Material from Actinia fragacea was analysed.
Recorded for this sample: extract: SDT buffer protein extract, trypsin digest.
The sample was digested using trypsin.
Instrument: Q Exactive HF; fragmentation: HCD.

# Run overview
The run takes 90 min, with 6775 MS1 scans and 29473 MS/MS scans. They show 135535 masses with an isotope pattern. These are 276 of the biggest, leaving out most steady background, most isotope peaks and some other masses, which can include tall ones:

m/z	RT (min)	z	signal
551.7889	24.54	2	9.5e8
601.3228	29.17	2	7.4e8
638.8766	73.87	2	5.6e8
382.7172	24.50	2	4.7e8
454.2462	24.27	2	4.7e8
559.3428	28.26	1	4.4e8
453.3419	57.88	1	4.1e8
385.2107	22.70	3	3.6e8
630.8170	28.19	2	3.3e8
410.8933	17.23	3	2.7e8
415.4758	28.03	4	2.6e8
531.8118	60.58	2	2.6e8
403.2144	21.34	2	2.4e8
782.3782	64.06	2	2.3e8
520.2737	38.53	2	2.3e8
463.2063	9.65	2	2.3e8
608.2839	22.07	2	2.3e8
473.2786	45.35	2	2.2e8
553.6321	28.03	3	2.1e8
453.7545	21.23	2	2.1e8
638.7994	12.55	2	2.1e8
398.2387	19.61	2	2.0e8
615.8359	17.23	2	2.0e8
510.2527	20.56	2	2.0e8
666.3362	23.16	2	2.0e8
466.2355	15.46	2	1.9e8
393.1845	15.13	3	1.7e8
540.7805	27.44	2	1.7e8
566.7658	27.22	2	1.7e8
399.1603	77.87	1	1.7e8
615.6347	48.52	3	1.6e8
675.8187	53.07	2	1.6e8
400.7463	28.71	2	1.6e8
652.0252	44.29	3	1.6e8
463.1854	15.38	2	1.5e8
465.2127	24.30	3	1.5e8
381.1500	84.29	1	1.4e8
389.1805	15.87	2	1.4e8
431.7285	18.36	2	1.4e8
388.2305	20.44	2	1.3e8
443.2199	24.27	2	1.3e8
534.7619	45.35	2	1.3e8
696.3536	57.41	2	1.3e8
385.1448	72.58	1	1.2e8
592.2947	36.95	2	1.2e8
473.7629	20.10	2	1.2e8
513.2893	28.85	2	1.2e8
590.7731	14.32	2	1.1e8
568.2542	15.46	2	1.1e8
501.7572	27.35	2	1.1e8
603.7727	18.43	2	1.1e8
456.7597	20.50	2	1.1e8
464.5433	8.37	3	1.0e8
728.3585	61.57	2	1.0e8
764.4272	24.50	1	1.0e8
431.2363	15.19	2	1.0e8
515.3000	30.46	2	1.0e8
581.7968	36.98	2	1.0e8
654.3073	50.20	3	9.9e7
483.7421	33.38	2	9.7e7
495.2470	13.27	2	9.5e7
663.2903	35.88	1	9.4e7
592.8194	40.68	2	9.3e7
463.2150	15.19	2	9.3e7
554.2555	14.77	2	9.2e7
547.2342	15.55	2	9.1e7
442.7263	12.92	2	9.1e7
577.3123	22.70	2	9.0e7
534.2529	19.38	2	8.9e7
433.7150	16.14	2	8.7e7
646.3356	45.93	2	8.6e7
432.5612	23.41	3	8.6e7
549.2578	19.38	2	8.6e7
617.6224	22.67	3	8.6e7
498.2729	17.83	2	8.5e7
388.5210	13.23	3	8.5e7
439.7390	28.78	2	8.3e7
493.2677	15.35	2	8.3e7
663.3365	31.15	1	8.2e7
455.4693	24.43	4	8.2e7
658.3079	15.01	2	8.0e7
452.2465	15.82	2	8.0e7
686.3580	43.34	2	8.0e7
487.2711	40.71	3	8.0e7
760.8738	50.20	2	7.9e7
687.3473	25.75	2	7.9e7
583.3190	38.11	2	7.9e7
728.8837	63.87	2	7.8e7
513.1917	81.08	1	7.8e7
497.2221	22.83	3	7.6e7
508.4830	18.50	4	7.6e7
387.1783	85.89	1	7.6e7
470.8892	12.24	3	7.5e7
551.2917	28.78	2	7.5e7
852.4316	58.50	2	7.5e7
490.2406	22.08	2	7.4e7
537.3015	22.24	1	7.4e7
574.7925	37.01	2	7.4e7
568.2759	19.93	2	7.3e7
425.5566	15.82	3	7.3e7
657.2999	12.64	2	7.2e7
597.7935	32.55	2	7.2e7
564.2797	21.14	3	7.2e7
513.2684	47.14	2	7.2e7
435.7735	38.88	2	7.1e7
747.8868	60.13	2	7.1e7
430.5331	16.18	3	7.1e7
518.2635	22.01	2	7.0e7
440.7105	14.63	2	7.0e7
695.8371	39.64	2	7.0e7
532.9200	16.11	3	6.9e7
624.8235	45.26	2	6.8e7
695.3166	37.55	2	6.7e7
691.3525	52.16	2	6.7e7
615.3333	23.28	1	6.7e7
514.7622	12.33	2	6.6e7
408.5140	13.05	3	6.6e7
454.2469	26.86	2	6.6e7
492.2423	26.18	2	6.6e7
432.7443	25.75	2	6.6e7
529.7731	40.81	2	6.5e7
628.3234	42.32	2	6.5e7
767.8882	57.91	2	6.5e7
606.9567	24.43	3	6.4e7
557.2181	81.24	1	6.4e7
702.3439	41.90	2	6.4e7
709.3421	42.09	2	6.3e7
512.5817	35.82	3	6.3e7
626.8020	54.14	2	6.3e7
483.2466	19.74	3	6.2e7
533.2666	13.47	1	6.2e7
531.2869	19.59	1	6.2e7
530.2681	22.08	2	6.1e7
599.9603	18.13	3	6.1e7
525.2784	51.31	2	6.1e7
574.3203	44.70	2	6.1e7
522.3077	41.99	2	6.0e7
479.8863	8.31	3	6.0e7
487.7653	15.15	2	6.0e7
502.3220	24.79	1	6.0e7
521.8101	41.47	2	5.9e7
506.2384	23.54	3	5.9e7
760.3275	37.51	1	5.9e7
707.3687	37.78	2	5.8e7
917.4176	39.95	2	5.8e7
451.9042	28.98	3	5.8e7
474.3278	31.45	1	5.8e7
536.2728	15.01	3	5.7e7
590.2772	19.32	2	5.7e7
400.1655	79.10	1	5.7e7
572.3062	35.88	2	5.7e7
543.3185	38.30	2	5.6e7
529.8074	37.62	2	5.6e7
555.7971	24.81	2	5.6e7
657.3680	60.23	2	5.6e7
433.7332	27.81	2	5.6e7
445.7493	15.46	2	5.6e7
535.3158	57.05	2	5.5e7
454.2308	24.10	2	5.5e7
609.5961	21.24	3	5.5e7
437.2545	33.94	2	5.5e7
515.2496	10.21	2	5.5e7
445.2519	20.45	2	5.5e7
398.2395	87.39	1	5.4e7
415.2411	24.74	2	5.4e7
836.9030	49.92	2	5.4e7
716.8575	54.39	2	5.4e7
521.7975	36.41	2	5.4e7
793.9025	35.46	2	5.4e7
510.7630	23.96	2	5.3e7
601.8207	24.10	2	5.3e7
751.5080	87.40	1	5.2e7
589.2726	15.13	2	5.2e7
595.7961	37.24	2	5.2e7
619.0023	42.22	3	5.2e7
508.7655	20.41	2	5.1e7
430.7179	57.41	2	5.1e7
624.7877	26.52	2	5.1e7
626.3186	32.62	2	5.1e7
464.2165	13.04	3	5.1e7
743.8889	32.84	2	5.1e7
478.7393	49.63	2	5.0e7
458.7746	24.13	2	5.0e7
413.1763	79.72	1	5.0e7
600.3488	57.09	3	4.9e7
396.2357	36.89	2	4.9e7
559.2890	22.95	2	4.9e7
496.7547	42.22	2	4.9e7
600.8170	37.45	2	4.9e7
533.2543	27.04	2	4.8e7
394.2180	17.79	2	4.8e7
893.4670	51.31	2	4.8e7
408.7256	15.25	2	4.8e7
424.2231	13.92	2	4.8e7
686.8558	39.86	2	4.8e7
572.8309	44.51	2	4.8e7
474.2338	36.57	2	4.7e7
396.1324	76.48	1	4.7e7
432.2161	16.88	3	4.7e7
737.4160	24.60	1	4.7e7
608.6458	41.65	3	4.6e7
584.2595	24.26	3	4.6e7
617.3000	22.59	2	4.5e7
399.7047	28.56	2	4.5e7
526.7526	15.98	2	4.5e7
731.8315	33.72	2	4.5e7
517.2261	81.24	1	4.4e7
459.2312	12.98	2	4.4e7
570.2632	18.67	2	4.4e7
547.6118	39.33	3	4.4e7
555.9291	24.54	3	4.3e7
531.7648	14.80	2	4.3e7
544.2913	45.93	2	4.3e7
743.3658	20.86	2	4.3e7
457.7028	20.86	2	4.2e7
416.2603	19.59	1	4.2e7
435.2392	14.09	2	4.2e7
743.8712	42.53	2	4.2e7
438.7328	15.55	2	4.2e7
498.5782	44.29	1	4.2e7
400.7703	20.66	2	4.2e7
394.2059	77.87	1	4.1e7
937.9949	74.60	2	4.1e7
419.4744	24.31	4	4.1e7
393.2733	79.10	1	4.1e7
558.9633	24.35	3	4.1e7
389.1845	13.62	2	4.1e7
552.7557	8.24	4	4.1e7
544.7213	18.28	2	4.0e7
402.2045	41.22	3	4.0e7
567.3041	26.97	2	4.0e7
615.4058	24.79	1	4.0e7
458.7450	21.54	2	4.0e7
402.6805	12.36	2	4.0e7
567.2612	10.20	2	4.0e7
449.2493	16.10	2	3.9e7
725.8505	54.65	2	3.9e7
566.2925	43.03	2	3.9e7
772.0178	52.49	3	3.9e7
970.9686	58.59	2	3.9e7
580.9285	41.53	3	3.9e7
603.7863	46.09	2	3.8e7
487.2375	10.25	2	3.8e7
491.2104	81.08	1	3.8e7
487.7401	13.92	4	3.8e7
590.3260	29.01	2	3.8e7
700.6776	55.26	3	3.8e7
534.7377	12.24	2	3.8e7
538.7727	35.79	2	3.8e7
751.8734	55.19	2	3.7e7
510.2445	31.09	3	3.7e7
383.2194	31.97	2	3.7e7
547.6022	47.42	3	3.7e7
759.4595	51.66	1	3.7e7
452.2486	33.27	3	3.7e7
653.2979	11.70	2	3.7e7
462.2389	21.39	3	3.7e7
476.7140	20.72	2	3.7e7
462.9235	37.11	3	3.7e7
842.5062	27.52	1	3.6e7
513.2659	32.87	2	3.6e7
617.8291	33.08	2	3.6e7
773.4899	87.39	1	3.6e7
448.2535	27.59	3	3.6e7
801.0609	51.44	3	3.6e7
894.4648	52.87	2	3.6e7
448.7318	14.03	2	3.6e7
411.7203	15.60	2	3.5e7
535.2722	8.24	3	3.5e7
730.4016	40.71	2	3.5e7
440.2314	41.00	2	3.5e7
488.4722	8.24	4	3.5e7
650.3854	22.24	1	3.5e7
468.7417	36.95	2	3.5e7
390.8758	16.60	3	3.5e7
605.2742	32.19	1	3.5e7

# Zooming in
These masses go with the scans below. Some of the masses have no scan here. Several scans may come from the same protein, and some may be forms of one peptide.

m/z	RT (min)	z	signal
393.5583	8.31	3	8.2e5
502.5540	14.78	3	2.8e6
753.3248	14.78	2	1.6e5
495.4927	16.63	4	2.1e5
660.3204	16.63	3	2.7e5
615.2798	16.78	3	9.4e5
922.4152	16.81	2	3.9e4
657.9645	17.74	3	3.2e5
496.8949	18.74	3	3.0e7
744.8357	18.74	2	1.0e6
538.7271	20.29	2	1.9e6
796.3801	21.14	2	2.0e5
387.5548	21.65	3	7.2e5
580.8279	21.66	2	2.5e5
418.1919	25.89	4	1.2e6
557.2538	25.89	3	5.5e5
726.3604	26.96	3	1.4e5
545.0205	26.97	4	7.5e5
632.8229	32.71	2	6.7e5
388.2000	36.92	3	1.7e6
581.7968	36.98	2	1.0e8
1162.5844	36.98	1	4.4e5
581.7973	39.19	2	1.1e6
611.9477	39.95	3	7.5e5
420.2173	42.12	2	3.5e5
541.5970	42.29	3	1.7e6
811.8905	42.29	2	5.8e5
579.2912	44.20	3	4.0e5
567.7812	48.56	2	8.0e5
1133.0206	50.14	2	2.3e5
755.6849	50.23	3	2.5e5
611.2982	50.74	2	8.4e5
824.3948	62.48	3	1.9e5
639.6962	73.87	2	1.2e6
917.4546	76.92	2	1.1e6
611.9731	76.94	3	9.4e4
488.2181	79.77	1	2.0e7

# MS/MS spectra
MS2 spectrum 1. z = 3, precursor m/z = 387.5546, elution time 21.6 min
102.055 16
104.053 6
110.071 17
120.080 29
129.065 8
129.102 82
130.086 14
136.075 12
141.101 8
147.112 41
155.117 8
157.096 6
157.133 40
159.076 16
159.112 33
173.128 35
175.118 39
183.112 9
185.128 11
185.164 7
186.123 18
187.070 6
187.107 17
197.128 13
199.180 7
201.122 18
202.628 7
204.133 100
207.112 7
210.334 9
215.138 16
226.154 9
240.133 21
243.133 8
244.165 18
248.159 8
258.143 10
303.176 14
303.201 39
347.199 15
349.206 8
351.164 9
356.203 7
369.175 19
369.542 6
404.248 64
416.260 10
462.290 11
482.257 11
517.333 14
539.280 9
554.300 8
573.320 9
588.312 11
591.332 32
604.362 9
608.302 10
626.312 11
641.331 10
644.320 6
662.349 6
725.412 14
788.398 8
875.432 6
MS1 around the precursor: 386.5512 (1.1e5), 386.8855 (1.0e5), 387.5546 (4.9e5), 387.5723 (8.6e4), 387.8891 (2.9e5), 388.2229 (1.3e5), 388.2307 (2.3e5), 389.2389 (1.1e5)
Match: EKELGSLTVGK [firm, 99%]
Ion assignments: {"204.133": "y2", "129.102": "y1-H2O", "404.248": "y4", "147.112": "y1", "303.201": "y3", "240.133": "b2-H2O", "369.175": "b3-H2O", "186.123": "y2-H2O", "187.107": "y2-NH3", "102.055": "a1", "130.086": "y1-NH3", "517.333": "y5", "626.312": "b6-H2O", "482.257": "b4-H2O", "258.143": "b2", "604.362": "y6", "539.280": "b5-H2O", "202.628": "y4^2", "644.320": "b6"}

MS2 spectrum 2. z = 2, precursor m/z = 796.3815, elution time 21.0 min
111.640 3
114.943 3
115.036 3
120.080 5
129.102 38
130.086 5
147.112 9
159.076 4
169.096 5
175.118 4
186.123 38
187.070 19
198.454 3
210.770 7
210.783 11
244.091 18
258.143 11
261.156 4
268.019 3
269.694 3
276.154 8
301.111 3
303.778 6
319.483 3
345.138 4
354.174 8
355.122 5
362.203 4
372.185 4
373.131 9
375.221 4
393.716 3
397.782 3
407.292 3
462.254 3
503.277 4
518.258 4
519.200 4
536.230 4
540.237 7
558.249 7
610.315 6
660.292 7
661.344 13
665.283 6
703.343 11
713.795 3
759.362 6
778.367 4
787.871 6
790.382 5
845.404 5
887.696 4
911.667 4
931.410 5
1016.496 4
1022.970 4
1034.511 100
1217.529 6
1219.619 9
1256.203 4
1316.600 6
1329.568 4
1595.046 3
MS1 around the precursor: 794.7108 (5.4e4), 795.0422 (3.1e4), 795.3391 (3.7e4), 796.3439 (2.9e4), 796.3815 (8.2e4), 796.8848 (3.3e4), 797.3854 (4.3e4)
Match: GEGEGKPFEGTQVEK [firm, 99%]
Ion assignments: {"1034.511": "y9", "129.102": "y1-H2O", "186.123": "int(GK)", "187.070": "b2", "244.091": "b3", "661.344": "y6", "703.343": "y13^2", "258.143": "y2-H2O", "147.112": "y1", "1219.619": "y11", "373.131": "b4", "276.154": "y2", "558.249": "b6", "660.292": "int(PFEGTQ)", "540.237": "b6-H2O", "1217.529": "b12", "610.315": "y11^2", "759.362": "y14-NH3^2", "787.871": "precursor-NH3^2", "1316.600": "b13", "120.080": "immonium F", "130.086": "y1-NH3", "355.122": "b4-H2O", "931.410": "b9", "790.382": "y7", "536.230": "b11-H2O^2", "1016.496": "y9-H2O", "503.277": "y4", "159.076": "a2", "345.138": "a4", "375.221": "y3", "372.185": "int(GEGK)"}

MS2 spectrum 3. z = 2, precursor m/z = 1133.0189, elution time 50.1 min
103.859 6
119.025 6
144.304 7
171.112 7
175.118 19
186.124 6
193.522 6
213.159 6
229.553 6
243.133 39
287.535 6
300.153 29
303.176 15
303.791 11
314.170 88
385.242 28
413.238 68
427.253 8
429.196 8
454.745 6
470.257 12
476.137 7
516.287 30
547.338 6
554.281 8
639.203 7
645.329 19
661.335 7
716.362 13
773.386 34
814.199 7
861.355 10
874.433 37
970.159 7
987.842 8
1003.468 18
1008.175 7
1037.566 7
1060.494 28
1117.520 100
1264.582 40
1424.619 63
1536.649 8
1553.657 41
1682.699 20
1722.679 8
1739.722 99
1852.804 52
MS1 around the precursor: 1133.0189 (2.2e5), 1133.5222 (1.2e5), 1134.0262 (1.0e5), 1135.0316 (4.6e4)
Match: IEAVLGEEC(cam)FGGETGAENVQR [firm, 99%]
Ion assignments: {"1117.520": "y11", "1739.722": "y16", "314.170": "b3", "413.238": "b4", "1424.619": "y13", "1852.804": "y17", "1553.657": "y14", "1264.582": "y12", "243.133": "b2", "874.433": "y8", "773.386": "y7", "516.287": "y4", "300.153": "int(EAV)", "1060.494": "y10", "385.242": "a4", "1682.699": "y15", "645.329": "y5", "175.118": "y1", "1003.468": "y9", "303.176": "y2", "716.362": "y6", "861.355": "y16-H2O^2", "1722.679": "y16-NH3", "429.196": "int(LGEE)", "171.112": "int(AV)", "213.159": "int(VL)"}

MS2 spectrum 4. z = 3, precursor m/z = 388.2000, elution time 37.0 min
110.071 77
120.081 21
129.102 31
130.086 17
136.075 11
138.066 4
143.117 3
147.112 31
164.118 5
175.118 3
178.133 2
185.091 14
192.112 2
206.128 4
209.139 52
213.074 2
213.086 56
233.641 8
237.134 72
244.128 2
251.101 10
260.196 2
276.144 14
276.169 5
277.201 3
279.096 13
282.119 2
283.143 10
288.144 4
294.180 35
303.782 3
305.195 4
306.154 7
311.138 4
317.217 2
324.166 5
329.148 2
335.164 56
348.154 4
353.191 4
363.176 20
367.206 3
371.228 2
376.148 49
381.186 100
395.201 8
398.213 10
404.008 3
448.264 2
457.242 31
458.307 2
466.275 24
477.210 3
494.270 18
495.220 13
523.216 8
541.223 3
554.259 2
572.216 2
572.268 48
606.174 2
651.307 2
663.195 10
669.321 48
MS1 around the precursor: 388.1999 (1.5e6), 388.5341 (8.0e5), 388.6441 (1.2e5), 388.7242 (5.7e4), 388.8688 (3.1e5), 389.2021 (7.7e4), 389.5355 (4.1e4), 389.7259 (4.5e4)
Match: HVSGIPDYFK [firm, 99%]
Ion assignments: {"381.186": "b4", "110.071": "immonium H", "237.134": "b2", "335.164": "y5^2", "213.086": "int(PD)", "209.139": "a2", "376.148": "int(PDY)", "572.268": "y4", "669.321": "y5", "294.180": "y2", "129.102": "y1-H2O", "147.112": "y1", "457.242": "y3", "466.275": "a5", "120.081": "immonium F", "363.176": "b4-H2O", "494.270": "b5", "130.086": "y1-NH3", "185.091": "int(PD-CO)", "279.096": "int(DY)", "136.075": "immonium Y", "251.101": "int(DY-CO)", "283.143": "int(YF-CO)", "523.216": "int(PDYF)", "306.154": "b3-H2O", "324.166": "b3", "276.169": "y2-H2O", "353.191": "a4", "311.138": "int(YF)", "554.259": "y4-H2O", "244.128": "int(VSG)", "651.307": "y5-H2O"}

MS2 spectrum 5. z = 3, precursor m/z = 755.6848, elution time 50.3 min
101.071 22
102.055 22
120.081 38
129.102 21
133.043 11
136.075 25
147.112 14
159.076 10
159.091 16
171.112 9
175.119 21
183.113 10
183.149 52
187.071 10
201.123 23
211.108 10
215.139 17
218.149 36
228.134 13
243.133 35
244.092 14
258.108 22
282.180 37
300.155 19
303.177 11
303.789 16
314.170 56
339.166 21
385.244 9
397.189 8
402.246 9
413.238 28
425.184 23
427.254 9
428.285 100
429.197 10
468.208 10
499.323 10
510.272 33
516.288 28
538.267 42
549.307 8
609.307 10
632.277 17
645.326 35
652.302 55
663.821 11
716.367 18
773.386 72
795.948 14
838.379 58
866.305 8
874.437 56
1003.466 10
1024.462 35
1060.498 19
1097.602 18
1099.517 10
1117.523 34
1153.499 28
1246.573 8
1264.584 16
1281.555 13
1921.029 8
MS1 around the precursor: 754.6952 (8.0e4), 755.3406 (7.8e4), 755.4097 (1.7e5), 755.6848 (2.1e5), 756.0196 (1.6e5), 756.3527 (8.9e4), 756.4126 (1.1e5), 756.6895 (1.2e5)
Same neutral mass as scan 3, at another charge and at about the same time. The peaks in common include scan 3's y5, y6, y7, y8, y9, y10, y11 and y12.
Match: IEAVLGEEC(cam)FGGETGAENVQR [firm, 99%]
Ion assignments: {"773.386": "y7", "874.437": "y8", "314.170": "b3", "120.081": "immonium F", "243.133": "b2", "645.326": "y5", "1117.523": "y11", "516.288": "y4", "413.238": "b4", "101.071": "immonium Q", "102.055": "immonium E", "258.108": "int(GAE)", "175.119": "y1", "1060.498": "y10", "300.155": "int(EAV)", "716.367": "y6", "215.139": "a2", "1264.584": "y12", "244.092": "int(GGE)", "303.177": "y2", "133.043": "immonium C(cam)", "1099.517": "y11-H2O", "1003.466": "y9", "429.197": "int(LGEE)", "385.244": "a4", "402.246": "y3", "1246.573": "y12-H2O"}

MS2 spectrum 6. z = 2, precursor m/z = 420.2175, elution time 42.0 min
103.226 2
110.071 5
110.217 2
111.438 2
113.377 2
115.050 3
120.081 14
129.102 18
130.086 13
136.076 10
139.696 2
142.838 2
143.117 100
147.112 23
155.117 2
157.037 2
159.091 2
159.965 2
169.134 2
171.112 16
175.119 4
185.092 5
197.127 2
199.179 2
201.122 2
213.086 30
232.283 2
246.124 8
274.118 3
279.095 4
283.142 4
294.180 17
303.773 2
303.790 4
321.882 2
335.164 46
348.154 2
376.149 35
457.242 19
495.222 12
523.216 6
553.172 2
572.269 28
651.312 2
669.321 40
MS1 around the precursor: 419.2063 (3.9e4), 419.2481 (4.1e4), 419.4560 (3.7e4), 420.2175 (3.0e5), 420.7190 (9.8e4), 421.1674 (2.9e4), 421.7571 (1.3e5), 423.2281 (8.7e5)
Against scan 4, this peptide measures about 323.16 Da lighter. Shared peaks include scan 4's y1, y2, y3, y4, y5 and y5^2. Moved by the same mass: that scan's b5 to 171.112 (b2 here).
Match: GIPDYFK [firm, 99%]
Ion assignments: {"143.117": "a2", "335.164": "y5^2", "669.321": "y5", "376.149": "int(PDY)", "213.086": "int(PD)", "572.269": "y4", "147.112": "y1", "457.242": "y3", "129.102": "y1-H2O", "294.180": "y2", "171.112": "b2", "120.081": "immonium F", "130.086": "y1-NH3", "136.076": "immonium Y", "523.216": "int(PDYF)", "185.092": "int(PD-CO)", "279.095": "int(DY)", "651.312": "y5-H2O"}

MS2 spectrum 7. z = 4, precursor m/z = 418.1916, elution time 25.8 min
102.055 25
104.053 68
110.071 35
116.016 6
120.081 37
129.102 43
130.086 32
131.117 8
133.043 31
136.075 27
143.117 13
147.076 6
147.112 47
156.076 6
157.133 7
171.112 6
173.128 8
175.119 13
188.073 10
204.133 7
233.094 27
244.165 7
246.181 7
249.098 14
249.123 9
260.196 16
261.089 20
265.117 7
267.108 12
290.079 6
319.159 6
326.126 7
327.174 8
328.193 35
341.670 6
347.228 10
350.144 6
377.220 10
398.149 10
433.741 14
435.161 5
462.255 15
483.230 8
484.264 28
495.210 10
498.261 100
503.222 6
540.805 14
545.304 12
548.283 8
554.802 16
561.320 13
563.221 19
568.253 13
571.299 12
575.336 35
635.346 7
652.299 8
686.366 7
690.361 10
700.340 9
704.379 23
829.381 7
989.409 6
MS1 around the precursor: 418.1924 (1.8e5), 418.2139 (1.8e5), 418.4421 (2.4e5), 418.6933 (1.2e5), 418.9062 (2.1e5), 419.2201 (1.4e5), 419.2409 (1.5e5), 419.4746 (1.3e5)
Match: MEHLGLC(cam)EEGHMVK [firm, 99%]
Ion assignments: {"104.053": "immonium M", "147.112": "y1", "129.102": "y1-H2O", "110.071": "immonium H", "130.086": "y1-NH3", "133.043": "immonium C(cam)", "233.094": "a2", "102.055": "immonium E", "261.089": "b2", "568.253": "b5", "571.299": "y5", "377.220": "y3", "495.210": "y8^2", "398.149": "b3", "700.340": "y6", "829.381": "y7", "326.126": "int(GHM)", "246.181": "y2", "989.409": "y8", "341.670": "y6-H2O^2"}

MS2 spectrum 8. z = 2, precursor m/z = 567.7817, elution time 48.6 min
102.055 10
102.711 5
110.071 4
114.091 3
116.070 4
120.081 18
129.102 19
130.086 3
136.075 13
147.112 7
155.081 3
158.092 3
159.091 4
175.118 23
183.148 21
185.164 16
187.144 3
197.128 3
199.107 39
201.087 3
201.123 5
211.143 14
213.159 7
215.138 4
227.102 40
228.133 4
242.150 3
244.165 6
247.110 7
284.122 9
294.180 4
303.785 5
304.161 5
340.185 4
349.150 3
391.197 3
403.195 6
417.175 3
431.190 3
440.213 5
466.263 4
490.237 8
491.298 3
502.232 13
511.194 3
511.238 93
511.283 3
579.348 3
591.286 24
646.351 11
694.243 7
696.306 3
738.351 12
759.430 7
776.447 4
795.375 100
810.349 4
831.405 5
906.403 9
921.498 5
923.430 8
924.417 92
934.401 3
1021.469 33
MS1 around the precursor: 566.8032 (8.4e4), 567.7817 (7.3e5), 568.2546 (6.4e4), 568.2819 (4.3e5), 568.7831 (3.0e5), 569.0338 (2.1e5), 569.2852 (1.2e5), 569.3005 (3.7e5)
Match: LPEGFTWER [firm, 99%]
Ion assignments: {"795.375": "y6", "511.238": "y8^2", "924.417": "y7", "227.102": "int(PE)", "199.107": "int(PE-CO)", "1021.469": "y8", "591.286": "y4", "175.118": "y1", "183.148": "a2", "120.081": "immonium F", "211.143": "b2", "502.232": "y8-H2O^2", "738.351": "y5", "102.055": "immonium E", "906.403": "y7-H2O", "284.122": "int(PEG)", "490.237": "y3", "304.161": "y2", "831.405": "b7", "159.091": "immonium W", "340.185": "b3", "158.092": "y1-NH3", "431.190": "int(PEGF)", "417.175": "int(TWE)"}

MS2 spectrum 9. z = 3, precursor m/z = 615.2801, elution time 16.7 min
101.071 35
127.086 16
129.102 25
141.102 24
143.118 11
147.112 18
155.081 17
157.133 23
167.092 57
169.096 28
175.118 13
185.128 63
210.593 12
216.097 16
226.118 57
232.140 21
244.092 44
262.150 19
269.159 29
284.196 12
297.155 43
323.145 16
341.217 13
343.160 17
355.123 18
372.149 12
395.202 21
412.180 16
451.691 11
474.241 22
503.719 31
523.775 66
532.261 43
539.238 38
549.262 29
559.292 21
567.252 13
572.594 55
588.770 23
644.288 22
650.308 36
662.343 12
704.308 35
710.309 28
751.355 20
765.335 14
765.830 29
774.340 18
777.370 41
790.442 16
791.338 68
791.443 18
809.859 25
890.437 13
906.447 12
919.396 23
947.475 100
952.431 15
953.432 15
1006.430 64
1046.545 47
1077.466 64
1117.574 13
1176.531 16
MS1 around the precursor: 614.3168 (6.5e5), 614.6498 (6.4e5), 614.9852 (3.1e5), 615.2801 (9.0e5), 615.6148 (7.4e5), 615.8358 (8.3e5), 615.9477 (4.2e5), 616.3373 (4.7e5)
Match: AGPAQDQVASQSGDHYGR [firm, 99%]
Ion assignments: {"791.338": "y7", "1077.466": "y10", "1006.430": "y9", "226.118": "b3", "572.594": "y16^3", "244.092": "int(QD)", "532.261": "y4", "297.155": "b4", "539.238": "y10^2", "704.308": "y6", "101.071": "a2", "503.719": "y9^2", "765.830": "y14-NH3^2", "269.159": "a4", "169.096": "int(PA)", "710.309": "y13^2", "809.859": "y15^2", "141.102": "int(PA-CO)", "588.770": "y11^2", "919.396": "y8", "644.288": "y12-NH3^2", "232.140": "y2", "395.202": "y3", "774.340": "y14^2", "155.081": "int(GP)", "343.160": "int(DQV)", "127.086": "int(GP-CO)", "412.180": "int(PAQD)", "1176.531": "y11", "216.097": "int(SQ)", "765.335": "y14-H2O^2", "175.118": "y1", "372.149": "int(QDQ)", "451.691": "y8-NH3^2"}

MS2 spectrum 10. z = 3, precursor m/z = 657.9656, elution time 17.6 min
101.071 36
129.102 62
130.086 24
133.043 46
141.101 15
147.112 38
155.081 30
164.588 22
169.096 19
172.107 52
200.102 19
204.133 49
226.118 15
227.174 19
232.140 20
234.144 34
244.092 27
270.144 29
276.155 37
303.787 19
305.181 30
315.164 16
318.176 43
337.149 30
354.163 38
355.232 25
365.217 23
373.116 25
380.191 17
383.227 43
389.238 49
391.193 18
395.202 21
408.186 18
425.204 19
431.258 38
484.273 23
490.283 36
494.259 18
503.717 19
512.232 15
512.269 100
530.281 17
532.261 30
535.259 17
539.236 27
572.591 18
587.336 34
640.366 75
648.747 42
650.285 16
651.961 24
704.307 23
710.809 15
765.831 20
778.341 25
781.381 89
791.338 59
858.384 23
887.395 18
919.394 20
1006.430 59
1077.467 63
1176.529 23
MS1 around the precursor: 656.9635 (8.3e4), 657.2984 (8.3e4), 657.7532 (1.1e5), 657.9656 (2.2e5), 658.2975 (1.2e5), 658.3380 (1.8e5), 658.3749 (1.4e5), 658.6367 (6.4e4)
Against scan 9, the neutral mass is about 128.06 Da heavier. The peaks in common include scan 9's y7, y8, y9, y9^2, y10, y10^2, y11 and y16^3.
Match: QAGPAQDQVASQSGDHYGR [firm, 99%]
Ion assignments: {"1077.467": "y10", "791.338": "y7", "1006.430": "y9", "172.107": "a2", "101.071": "a1", "337.149": "b4-NH3", "532.261": "y4", "539.236": "y10^2", "778.341": "b8-H2O", "651.961": "precursor-H2O^3", "1176.529": "y11", "704.307": "y6", "858.384": "y16^2", "395.202": "y3", "919.394": "y8", "232.140": "y2", "765.831": "y14-NH3^2", "503.717": "y9^2", "200.102": "b2", "408.186": "b5-NH3", "572.591": "y16^3", "535.259": "b6-H2O", "650.285": "b7-H2O", "226.118": "int(AGP)"}

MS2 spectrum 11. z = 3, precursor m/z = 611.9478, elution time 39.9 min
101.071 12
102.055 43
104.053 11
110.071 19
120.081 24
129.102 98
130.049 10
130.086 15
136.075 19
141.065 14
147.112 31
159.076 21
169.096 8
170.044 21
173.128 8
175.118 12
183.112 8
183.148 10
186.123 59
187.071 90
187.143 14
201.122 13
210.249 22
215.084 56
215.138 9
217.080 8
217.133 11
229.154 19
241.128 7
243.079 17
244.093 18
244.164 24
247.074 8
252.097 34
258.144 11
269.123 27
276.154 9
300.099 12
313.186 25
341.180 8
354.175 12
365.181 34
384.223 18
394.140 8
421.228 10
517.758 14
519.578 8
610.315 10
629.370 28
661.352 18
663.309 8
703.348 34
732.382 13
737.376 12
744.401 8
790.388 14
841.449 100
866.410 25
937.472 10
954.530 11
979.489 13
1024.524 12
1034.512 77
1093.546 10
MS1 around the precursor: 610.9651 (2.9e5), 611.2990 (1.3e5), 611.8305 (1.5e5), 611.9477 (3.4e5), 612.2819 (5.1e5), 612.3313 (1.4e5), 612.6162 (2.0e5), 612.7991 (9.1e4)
Relative to scan 2, the neutral mass is about 242.07 Da heavier. The peaks in common include scan 2's y1, y2, y6, y7, y9, y11^2 and y13^2.
Match: C(pyrocam)VGEGEGKPFEGTQVEK [fair, 75%]
Ion assignments: {"129.102": "y1-H2O", "1034.512": "y9", "215.084": "a2", "102.055": "immonium E", "703.348": "y13^2", "147.112": "y1", "120.081": "immonium F", "244.093": "int(GEG)", "661.352": "y6", "243.079": "b2", "130.086": "y1-NH3", "517.758": "y9^2", "790.388": "y7", "101.071": "immonium Q", "300.099": "b3", "258.144": "y2-H2O", "610.315": "y11^2", "276.154": "y2"}

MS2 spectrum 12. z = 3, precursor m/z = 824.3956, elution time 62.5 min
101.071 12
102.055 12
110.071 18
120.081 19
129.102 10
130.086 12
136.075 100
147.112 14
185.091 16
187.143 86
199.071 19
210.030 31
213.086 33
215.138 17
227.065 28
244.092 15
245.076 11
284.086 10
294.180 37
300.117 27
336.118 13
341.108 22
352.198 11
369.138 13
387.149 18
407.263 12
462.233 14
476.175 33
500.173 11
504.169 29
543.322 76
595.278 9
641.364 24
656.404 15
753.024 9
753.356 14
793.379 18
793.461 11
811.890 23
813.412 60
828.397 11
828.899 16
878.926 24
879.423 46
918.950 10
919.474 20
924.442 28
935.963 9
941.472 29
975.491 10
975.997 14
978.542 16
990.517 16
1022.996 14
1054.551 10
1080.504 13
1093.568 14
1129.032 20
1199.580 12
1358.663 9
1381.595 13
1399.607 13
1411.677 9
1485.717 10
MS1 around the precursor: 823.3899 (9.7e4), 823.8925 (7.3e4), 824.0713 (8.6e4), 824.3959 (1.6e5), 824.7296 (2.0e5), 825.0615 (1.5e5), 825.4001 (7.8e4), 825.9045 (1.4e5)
Match: EDGGYLTIHQDTSIQGDSFIFK [firm, 99%]
Ion assignments: {"136.075": "immonium Y", "187.143": "int(LT-CO)", "813.412": "y7", "294.180": "y2", "941.472": "y8", "504.169": "b5-H2O", "924.442": "y8-NH3", "227.065": "b2-H2O", "641.364": "y5", "811.890": "y14^2", "341.108": "b4-H2O", "120.081": "immonium F", "110.071": "immonium H", "215.138": "int(LT)", "244.092": "int(QD)", "147.112": "y1", "975.997": "y17^2 13C", "462.233": "y8-H2O^2", "1399.607": "b13-H2O", "102.055": "a1", "407.263": "y3", "101.071": "immonium Q", "130.086": "y1-NH3", "245.076": "b2", "352.198": "int(TIH)", "284.086": "b3-H2O", "1485.717": "y13", "918.950": "y16^2", "1054.551": "y9", "129.102": "y1-H2O", "975.491": "y17^2"}

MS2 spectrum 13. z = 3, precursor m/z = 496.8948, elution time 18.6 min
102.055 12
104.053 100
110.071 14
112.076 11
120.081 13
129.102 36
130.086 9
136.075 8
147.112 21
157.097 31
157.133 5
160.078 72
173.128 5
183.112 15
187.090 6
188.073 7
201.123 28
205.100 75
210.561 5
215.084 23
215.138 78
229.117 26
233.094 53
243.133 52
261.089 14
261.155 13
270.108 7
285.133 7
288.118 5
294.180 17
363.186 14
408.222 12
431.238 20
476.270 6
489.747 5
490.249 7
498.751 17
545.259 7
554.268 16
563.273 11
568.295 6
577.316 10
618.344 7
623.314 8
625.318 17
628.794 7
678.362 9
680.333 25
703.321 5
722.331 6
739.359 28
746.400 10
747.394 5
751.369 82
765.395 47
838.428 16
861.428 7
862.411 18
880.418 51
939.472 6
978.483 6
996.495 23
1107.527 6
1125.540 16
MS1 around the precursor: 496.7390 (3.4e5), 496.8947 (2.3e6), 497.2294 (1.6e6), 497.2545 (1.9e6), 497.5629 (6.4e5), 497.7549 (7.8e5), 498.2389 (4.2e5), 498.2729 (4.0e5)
Match: MTMEGTVNGHHFK [firm, 99%]
Ion assignments: {"104.053": "immonium M", "205.100": "a2", "233.094": "b2", "129.102": "y1-H2O", "201.123": "int(TV)", "739.359": "y6", "996.495": "y9", "215.084": "b2-H2O", "147.112": "y1", "431.238": "y3", "498.751": "y9^2", "294.180": "y2", "625.318": "y5", "1125.540": "y10", "554.268": "y10-H2O^2", "838.428": "y7", "183.112": "int(TV-H2O)", "110.071": "immonium H", "261.089": "int(ME)", "120.081": "immonium F", "102.055": "immonium E", "563.273": "y10^2", "130.086": "y1-NH3", "628.794": "y11^2", "270.108": "int(EGT-H2O)", "285.133": "int(HF)", "722.331": "y6-NH3", "978.483": "y9-H2O", "939.472": "y8", "1107.527": "y10-H2O", "568.295": "y4", "288.118": "int(EGT)", "173.128": "int(TV-CO)", "489.747": "y9-H2O^2"}

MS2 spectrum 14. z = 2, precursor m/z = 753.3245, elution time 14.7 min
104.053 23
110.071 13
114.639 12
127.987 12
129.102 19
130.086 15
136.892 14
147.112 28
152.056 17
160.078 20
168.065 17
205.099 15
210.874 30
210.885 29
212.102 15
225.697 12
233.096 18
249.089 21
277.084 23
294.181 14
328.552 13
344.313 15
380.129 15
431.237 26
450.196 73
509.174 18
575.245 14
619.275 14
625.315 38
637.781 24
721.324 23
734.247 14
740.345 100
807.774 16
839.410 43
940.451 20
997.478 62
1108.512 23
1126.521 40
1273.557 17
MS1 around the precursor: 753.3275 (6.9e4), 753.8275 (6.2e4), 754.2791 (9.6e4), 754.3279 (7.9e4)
Compared with scan 13, the neutral mass is about 16.97 Da heavier. Recurring here: that scan's b2, y1, y2, y3 and y5.
Match: MTM(ox)EGTVN(deam)GHHFK [good, 85%] / M(ox)TMEGTVN(deam)GHHFK [speculative, 15%]
Ion assignments for the first candidate: {"740.345": "y6", "997.478": "y9", "839.410": "y7", "1126.521": "y10", "625.315": "y5", "147.112": "y1", "431.237": "y3", "721.324": "precursor-CH4SO^2", "277.084": "int(M(ox)E)", "104.053": "immonium M", "1108.512": "y10-H2O", "249.089": "int(TM(ox))", "940.451": "y8", "129.102": "y1-H2O", "233.096": "b2", "509.174": "b4", "1273.557": "y11", "130.086": "y1-NH3", "380.129": "b3", "205.099": "a2", "294.181": "y2", "110.071": "immonium H"}

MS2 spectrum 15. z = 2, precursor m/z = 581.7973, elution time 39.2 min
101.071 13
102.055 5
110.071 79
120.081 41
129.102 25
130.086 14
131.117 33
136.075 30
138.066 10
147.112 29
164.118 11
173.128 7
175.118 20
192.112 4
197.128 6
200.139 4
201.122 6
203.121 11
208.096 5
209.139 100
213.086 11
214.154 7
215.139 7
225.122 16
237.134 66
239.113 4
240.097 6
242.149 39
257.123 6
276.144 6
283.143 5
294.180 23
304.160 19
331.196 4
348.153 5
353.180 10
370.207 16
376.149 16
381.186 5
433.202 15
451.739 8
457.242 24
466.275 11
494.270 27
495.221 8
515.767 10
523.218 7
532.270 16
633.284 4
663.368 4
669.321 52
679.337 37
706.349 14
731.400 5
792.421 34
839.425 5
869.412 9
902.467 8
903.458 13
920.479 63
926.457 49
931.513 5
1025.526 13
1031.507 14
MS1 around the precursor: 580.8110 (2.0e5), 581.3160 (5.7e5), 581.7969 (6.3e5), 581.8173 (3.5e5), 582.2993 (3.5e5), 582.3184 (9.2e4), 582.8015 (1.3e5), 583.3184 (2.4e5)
The same neutral mass as scan 4, in a different charge state, but 2 min later. Recurring here: that scan's b2, b4, b5, y1, y2, y3 and y5.
Match: HVSGIPDYFK [firm, 99%]
Ion assignments: {"209.139": "a2", "110.071": "immonium H", "237.134": "b2", "669.321": "y5", "926.457": "y8", "120.081": "immonium F", "136.075": "immonium Y", "147.112": "y1", "494.270": "b5", "129.102": "y1-H2O", "457.242": "y3", "294.180": "y2", "376.149": "int(PDY)", "706.349": "b7", "130.086": "y1-NH3", "1025.526": "y9", "466.275": "a5", "213.086": "int(PD)", "869.412": "b8", "523.218": "int(PDYF)", "381.186": "b4", "839.425": "y7"}

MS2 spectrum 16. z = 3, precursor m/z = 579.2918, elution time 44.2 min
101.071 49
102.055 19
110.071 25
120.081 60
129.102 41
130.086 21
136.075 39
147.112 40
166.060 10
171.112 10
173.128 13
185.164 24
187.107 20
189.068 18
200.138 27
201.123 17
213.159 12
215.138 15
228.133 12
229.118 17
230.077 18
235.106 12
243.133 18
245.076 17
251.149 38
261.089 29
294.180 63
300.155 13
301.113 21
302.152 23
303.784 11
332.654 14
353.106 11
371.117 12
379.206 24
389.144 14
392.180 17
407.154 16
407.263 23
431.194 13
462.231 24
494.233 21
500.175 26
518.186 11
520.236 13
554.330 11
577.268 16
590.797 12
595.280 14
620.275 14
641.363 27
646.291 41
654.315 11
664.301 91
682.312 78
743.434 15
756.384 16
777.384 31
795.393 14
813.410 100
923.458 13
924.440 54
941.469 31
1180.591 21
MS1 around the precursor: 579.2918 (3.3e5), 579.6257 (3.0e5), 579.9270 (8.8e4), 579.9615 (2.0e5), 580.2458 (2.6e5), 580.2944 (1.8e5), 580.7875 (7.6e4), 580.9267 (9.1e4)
Against scan 12, the neutral mass is about 735.31 Da lighter. The peaks in common include scan 12's y1, y2, y3, y5, y7 and y8.
Match: IHQDTSIQGDSFIFK [firm, 99%]
Ion assignments: {"813.410": "y7", "664.301": "b6-H2O", "682.312": "b6", "294.180": "y2", "120.081": "immonium F", "924.440": "y8-NH3", "101.071": "immonium Q", "129.102": "y1-H2O", "147.112": "y1", "251.149": "b2", "941.469": "y8", "777.384": "b7-H2O", "641.363": "y5", "110.071": "immonium H", "379.206": "b3", "462.231": "b8^2", "407.263": "y3", "494.233": "b4", "301.113": "int(QGD)", "130.086": "y1-NH3", "201.123": "int(SI)", "407.154": "int(GDSF)", "756.384": "y6", "577.268": "b5-H2O", "595.280": "b5", "332.654": "b6-H2O^2", "795.393": "b7", "923.458": "b8", "173.128": "int(SI-CO)", "235.106": "int(SF)", "554.330": "y4", "654.315": "a6"}

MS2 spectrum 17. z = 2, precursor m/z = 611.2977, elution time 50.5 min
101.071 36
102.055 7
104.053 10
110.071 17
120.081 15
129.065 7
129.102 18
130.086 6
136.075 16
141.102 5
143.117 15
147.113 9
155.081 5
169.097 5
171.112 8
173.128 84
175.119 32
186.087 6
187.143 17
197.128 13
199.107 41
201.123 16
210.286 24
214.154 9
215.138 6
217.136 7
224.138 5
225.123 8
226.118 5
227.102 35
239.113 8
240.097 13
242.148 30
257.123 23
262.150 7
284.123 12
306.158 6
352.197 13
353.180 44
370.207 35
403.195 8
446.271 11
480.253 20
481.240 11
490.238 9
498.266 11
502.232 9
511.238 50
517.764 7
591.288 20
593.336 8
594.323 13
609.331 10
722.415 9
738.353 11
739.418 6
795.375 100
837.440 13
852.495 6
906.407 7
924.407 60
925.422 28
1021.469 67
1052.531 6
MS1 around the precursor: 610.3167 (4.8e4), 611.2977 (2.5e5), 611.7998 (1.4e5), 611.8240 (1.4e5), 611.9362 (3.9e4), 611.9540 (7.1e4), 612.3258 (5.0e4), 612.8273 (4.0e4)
Relative to scan 8, this peptide measures about 87.03 Da heavier. The peaks in common include scan 8's y1, y3, y4, y5, y6, y8 and y8^2.
Match: SLPEGFTWER [firm, 99%]
Ion assignments: {"795.375": "y6", "173.128": "a2", "1021.469": "y8", "511.238": "y8^2", "199.107": "int(PE-CO)", "227.102": "int(PE)", "175.119": "y1", "591.288": "y4", "201.123": "b2", "120.081": "immonium F", "284.123": "int(PEG)", "738.353": "y5", "502.232": "y8-H2O^2", "490.238": "y3", "906.407": "y7-H2O", "102.055": "immonium E"}

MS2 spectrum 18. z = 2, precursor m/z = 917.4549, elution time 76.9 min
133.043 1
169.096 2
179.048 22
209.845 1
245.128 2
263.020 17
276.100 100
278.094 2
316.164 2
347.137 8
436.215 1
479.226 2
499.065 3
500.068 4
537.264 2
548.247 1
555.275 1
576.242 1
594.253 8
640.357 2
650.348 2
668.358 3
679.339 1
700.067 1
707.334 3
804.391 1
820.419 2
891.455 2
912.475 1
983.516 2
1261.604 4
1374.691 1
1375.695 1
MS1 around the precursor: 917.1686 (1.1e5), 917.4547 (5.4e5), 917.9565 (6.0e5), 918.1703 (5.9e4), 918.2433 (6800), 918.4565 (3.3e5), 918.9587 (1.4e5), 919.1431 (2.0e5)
Match: ITEGGPLPFAYDILAPC(cam) [firm, 99%]
Ion assignments: {"276.100": "y2", "179.048": "y1", "594.253": "int(PFAYD)", "347.137": "y3", "1261.604": "b12", "707.334": "int(PFAYDI)", "668.358": "b7", "316.164": "int(PFA)", "983.516": "b10", "537.264": "b6-H2O", "169.096": "int(AP)", "650.348": "b7-H2O", "479.226": "int(PFAY)", "245.128": "int(PF)", "555.275": "b6", "133.043": "immonium C(cam)", "1375.695": "b13 13C", "1374.691": "b13", "912.475": "b9"}

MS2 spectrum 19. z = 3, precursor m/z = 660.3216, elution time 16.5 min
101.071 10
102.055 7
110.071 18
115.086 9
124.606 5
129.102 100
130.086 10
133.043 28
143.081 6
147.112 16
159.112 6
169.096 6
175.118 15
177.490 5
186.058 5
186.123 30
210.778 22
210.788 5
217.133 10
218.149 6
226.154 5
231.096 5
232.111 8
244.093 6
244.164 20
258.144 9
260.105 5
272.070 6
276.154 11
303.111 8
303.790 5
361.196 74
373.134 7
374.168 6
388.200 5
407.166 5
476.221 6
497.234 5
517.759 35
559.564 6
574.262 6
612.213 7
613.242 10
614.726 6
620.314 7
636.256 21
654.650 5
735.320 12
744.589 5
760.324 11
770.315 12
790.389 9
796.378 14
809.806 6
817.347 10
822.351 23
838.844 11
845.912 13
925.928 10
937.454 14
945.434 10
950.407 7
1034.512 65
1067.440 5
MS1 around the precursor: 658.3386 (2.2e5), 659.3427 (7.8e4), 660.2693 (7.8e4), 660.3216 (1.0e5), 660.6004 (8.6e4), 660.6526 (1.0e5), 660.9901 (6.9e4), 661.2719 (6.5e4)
Relative to scan 2, the neutral mass is about 387.19 Da heavier. Shared peaks include that scan's y1, y2, y7 and y9. Shifted by that mass: that scan's b2 to 574.262 (b5 here), b4 to 760.324 (b7 here), b6 to 945.434 (b9 here).
Match: KC(cam)VGEGEGKPFEGTQVEK [firm, 99%]
Ion assignments: {"129.102": "y1-H2O", "1034.512": "y9", "517.759": "y9^2", "133.043": "immonium C(cam)", "147.112": "y1", "937.454": "y8", "796.378": "y15^2", "845.912": "y16^2", "276.154": "y2", "760.324": "b7", "130.086": "y1-NH3", "101.071": "immonium Q", "817.347": "b8", "925.928": "y17^2", "945.434": "b9", "258.144": "y2-H2O", "790.389": "y7", "102.055": "immonium E", "373.134": "int(GEGE)", "574.262": "b5", "374.168": "int(PFE)", "244.093": "int(GEG)", "654.650": "precursor-NH3^3", "388.200": "b3"}

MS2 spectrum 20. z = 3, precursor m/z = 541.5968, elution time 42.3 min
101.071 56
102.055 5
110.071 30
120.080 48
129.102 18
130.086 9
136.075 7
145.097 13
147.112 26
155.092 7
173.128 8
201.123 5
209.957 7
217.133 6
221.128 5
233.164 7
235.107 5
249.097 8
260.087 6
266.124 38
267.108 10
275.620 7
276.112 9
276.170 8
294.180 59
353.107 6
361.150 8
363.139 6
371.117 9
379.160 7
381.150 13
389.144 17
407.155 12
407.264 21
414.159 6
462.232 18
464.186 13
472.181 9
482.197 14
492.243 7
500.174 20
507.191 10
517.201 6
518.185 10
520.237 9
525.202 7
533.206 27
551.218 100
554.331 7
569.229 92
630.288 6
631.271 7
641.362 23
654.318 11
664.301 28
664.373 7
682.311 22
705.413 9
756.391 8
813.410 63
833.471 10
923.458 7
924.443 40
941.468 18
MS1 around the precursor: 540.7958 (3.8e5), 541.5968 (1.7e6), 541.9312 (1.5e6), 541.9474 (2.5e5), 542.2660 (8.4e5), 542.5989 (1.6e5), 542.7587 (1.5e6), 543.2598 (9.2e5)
Relative to scan 16, the neutral mass is about 113.08 Da lighter. Shared peaks include scan 16's y1, y2, y3, y4, y5, y6, y7 and y8. Shifted by that mass: scan 16's b3 to 266.124 (b2 here), b4 to 381.150 (b3 here), b5 to 482.197 (b4 here), b6 to 569.229 (b5 here), b7 to 682.311 (b6 here).
Match: HQDTSIQGDSFIFK [firm, 99%]
Ion assignments: {"551.218": "b5-H2O", "569.229": "b5", "813.410": "y7", "294.180": "y2", "101.071": "immonium Q", "120.080": "immonium F", "924.443": "y8-NH3", "266.124": "b2", "110.071": "immonium H", "664.301": "b6-H2O", "147.112": "y1", "641.362": "y5", "682.311": "b6", "407.264": "y3", "129.102": "y1-H2O", "941.468": "y8", "462.232": "y8-H2O^2", "482.197": "b4", "381.150": "b3", "464.186": "b4-H2O", "407.155": "int(GDSF)", "654.318": "a6", "276.112": "b5-H2O^2", "130.086": "y1-NH3", "249.097": "b2-NH3", "173.128": "int(SI-CO)", "276.170": "y2-H2O", "756.391": "y6", "923.458": "y8-H2O", "554.331": "y4", "260.087": "int(GDS)", "363.139": "b3-H2O", "201.123": "int(SI)", "235.107": "int(SF)"}

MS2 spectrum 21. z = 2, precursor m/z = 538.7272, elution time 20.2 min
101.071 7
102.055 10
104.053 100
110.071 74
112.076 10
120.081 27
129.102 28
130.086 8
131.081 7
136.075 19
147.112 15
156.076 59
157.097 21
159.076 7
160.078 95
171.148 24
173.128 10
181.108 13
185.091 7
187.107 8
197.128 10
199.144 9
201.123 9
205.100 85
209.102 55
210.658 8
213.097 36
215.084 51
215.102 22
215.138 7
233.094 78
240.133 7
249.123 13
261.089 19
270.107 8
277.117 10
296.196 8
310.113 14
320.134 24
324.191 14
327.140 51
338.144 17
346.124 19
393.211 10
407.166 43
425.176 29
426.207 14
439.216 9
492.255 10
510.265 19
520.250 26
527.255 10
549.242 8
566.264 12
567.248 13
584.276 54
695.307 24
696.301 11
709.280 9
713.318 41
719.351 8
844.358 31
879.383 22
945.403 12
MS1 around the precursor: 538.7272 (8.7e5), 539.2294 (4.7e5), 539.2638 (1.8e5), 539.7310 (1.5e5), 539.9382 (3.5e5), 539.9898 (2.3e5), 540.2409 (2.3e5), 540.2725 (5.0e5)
Relative to scan 13, this peptide measures about 412.22 Da lighter. Recurring here: scan 13's b2. Shifted by that mass: scan 13's y4 to 156.076 (y1 here), y5 to 213.097 (y2 here), y6 to 327.140 (y3 here), y7 to 426.207 (y4 here), y8 to 527.255 (y5 here).
Match: MTMEGTVNGH [firm, 99%]
Ion assignments: {"104.053": "immonium M", "205.100": "a2", "233.094": "b2", "110.071": "immonium H", "156.076": "y1", "584.276": "y6", "215.084": "b2-H2O", "327.140": "y3", "713.318": "y7", "213.097": "y2", "844.358": "y8", "695.307": "y7-H2O", "346.124": "b3-H2O", "261.089": "int(ME)", "310.113": "y3-NH3", "426.207": "y4", "567.248": "y6-NH3", "945.403": "y9", "566.264": "y6-H2O", "102.055": "immonium E", "173.128": "int(TV-CO)", "527.255": "y5", "201.123": "int(TV)", "159.076": "int(GT)", "131.081": "int(GT-CO)"}

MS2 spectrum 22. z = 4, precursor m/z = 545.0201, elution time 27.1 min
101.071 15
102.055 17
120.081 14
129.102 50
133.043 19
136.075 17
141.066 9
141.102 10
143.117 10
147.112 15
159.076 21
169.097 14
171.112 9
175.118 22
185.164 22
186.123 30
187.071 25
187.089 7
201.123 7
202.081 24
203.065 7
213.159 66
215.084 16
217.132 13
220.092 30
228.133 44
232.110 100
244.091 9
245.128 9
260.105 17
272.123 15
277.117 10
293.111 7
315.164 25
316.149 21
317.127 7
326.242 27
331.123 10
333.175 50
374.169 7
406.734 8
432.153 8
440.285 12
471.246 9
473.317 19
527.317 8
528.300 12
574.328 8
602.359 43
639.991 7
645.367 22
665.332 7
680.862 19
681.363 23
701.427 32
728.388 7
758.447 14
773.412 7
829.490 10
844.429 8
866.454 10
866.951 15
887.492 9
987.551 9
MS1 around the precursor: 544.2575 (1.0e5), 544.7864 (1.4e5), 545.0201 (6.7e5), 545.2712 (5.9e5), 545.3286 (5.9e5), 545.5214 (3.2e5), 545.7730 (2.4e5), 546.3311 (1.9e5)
Match: C(cam)VGEGEGKPFEGTQVEK(cam)IR [fair, 75%]
Ion assignments: {"232.110": "a2", "602.359": "y4", "701.427": "y5", "315.164": "int(EGK)", "681.363": "y11^2 13C", "175.118": "y1", "473.317": "y3", "680.862": "y11^2", "133.043": "a1", "260.105": "b2", "102.055": "immonium E", "101.071": "immonium Q", "866.951": "y15^2 13C", "120.081": "immonium F", "829.490": "y6", "866.454": "y15^2", "987.551": "y8", "244.091": "int(GEG)", "527.317": "int(VEK(cam)I)", "406.734": "y6-NH3^2", "317.127": "b3", "639.991": "y17^3", "374.169": "int(PFE)", "773.412": "y13^2"}

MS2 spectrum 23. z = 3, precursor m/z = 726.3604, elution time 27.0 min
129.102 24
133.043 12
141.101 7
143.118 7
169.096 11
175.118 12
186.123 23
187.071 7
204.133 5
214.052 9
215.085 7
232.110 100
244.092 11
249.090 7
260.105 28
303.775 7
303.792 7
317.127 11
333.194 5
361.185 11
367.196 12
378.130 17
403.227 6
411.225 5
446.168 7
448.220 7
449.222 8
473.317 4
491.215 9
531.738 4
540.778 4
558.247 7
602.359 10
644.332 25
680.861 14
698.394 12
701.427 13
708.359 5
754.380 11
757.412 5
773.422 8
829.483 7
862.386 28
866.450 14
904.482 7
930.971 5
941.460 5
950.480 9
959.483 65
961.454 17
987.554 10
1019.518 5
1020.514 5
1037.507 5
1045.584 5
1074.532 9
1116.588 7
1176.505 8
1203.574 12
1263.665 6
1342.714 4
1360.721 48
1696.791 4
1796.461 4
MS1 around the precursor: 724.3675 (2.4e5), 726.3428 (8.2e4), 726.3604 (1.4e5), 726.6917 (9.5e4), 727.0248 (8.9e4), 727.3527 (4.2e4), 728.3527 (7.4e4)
Match: C(cam)VGEGEGKPFEGTQVEK(cam)IR [fair, 75%]
Ion assignments: {"232.110": "a2", "959.483": "y17^2", "1360.721": "y11", "260.105": "b2", "186.123": "int(GK)", "680.861": "y11^2", "866.450": "y15^2", "701.427": "y5", "133.043": "a1", "175.118": "y1", "317.127": "b3", "244.092": "int(GEG)", "987.554": "y8", "602.359": "y4", "950.480": "y17-H2O^2", "773.422": "y13^2", "829.483": "y6", "187.071": "int(GE)", "446.168": "b4", "1116.588": "y9", "1263.665": "y10", "930.971": "y16^2", "473.317": "y3", "1342.714": "y11-H2O"}

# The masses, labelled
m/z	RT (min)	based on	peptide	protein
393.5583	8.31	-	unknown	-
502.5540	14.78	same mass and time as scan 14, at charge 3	MTM(ox)EGTVN(deam)GHHFK (site uncertain)	Blue chromoprotein 2 (A0A1D7XF02)
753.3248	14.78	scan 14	MTM(ox)EGTVN(deam)GHHFK (site uncertain)	Blue chromoprotein 2 (A0A1D7XF02)
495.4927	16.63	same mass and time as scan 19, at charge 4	KC(cam)VGEGEGKPFEGTQVEK	Blue chromoprotein 2 (A0A1D7XF02)
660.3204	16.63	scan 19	KC(cam)VGEGEGKPFEGTQVEK	Blue chromoprotein 2 (A0A1D7XF02)
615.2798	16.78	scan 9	AGPAQDQVASQSGDHYGR	Myophilin-like (A0A6P8HDH6)
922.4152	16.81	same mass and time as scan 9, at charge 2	AGPAQDQVASQSGDHYGR	Myophilin-like (A0A6P8HDH6)
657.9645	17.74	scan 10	QAGPAQDQVASQSGDHYGR	Myophilin-like (A0A6P8HDH6)
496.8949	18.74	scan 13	MTMEGTVNGHHFK	Blue chromoprotein 2 (A0A1D7XF02)
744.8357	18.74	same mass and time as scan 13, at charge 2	MTMEGTVNGHHFK	Blue chromoprotein 2 (A0A1D7XF02)
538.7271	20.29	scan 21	MTMEGTVNGH	Blue chromoprotein 2 (A0A1D7XF02)
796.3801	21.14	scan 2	GEGEGKPFEGTQVEK	Blue chromoprotein 2 (A0A1D7XF02)
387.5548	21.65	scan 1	EKELGSLTVGK	Protein LONG AFTER FAR-RED 3-like (A0A6P8I8H4)
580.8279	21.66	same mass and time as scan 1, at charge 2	EKELGSLTVGK	Protein LONG AFTER FAR-RED 3-like (A0A6P8I8H4)
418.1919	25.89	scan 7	MEHLGLC(cam)EEGHMVK	Protein LONG AFTER FAR-RED 3-like (A0A6P8I8H4)
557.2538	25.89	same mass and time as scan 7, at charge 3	MEHLGLC(cam)EEGHMVK	Protein LONG AFTER FAR-RED 3-like (A0A6P8I8H4)
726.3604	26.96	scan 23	C(cam)VGEGEGKPFEGTQVEK(cam)IR (uncertain)	Blue chromoprotein 2 (A0A1D7XF02), if the peptide is right
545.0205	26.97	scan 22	C(cam)VGEGEGKPFEGTQVEK(cam)IR (uncertain)	Blue chromoprotein 2 (A0A1D7XF02), if the peptide is right
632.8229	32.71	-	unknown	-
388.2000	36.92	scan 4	HVSGIPDYFK	Blue chromoprotein 2 (A0A1D7XF02)
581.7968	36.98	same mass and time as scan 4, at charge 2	HVSGIPDYFK	Blue chromoprotein 2 (A0A1D7XF02)
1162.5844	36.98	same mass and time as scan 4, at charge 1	HVSGIPDYFK	Blue chromoprotein 2 (A0A1D7XF02)
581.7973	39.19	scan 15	HVSGIPDYFK	Blue chromoprotein 2 (A0A1D7XF02)
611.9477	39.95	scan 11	C(pyrocam)VGEGEGKPFEGTQVEK (uncertain)	Blue chromoprotein 2 (A0A1D7XF02), if the peptide is right
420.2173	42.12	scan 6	GIPDYFK	Blue chromoprotein 2 (A0A1D7XF02)
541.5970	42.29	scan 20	HQDTSIQGDSFIFK	Blue chromoprotein 2 (A0A1D7XF02)
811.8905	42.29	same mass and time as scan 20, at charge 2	HQDTSIQGDSFIFK	Blue chromoprotein 2 (A0A1D7XF02)
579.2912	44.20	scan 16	IHQDTSIQGDSFIFK	Blue chromoprotein 2 (A0A1D7XF02)
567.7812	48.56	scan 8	LPEGFTWER	Blue chromoprotein 2 (A0A1D7XF02)
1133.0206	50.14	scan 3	IEAVLGEEC(cam)FGGETGAENVQR	Myophilin-like (A0A6P8HDH6)
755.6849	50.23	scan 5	IEAVLGEEC(cam)FGGETGAENVQR	Myophilin-like (A0A6P8HDH6)
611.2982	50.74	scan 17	SLPEGFTWER	Blue chromoprotein 2 (A0A1D7XF02)
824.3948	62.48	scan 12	EDGGYLTIHQDTSIQGDSFIFK	Blue chromoprotein 2 (A0A1D7XF02)
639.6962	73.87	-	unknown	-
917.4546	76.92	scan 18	ITEGGPLPFAYDILAPC(cam)	Blue chromoprotein 2 (A0A1D7XF02)
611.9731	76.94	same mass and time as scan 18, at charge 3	ITEGGPLPFAYDILAPC(cam)	Blue chromoprotein 2 (A0A1D7XF02)
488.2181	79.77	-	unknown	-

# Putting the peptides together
- Scans 1 and 7: 2 peptides of Protein LONG AFTER FAR-RED 3-like (LOC116297301, A0A6P8I8H4, Actinia tenebrosa). These scans cover residues 431-444 and 553-563 of its 601 residues.
- Scans 2, 4, 6, 8, 12, 13, 14, 15, 16, 17, 18, 19, 20 and 21: 12 peptides of Blue chromoprotein 2 (A0A1D7XF02, Actinia tenebrosa). These scans cover residues 13-42, 45-61, 72-81, 83-92 and 97-118 of its 232 residues. Scans 11, 22 and 23 may belong here too.
- Scans 3, 5, 9 and 10: 3 peptides of Myophilin-like (LOC116290245, A0A6P8HDH6, Actinia tenebrosa). These scans cover residues 34-54 and 169-187 of its 196 residues.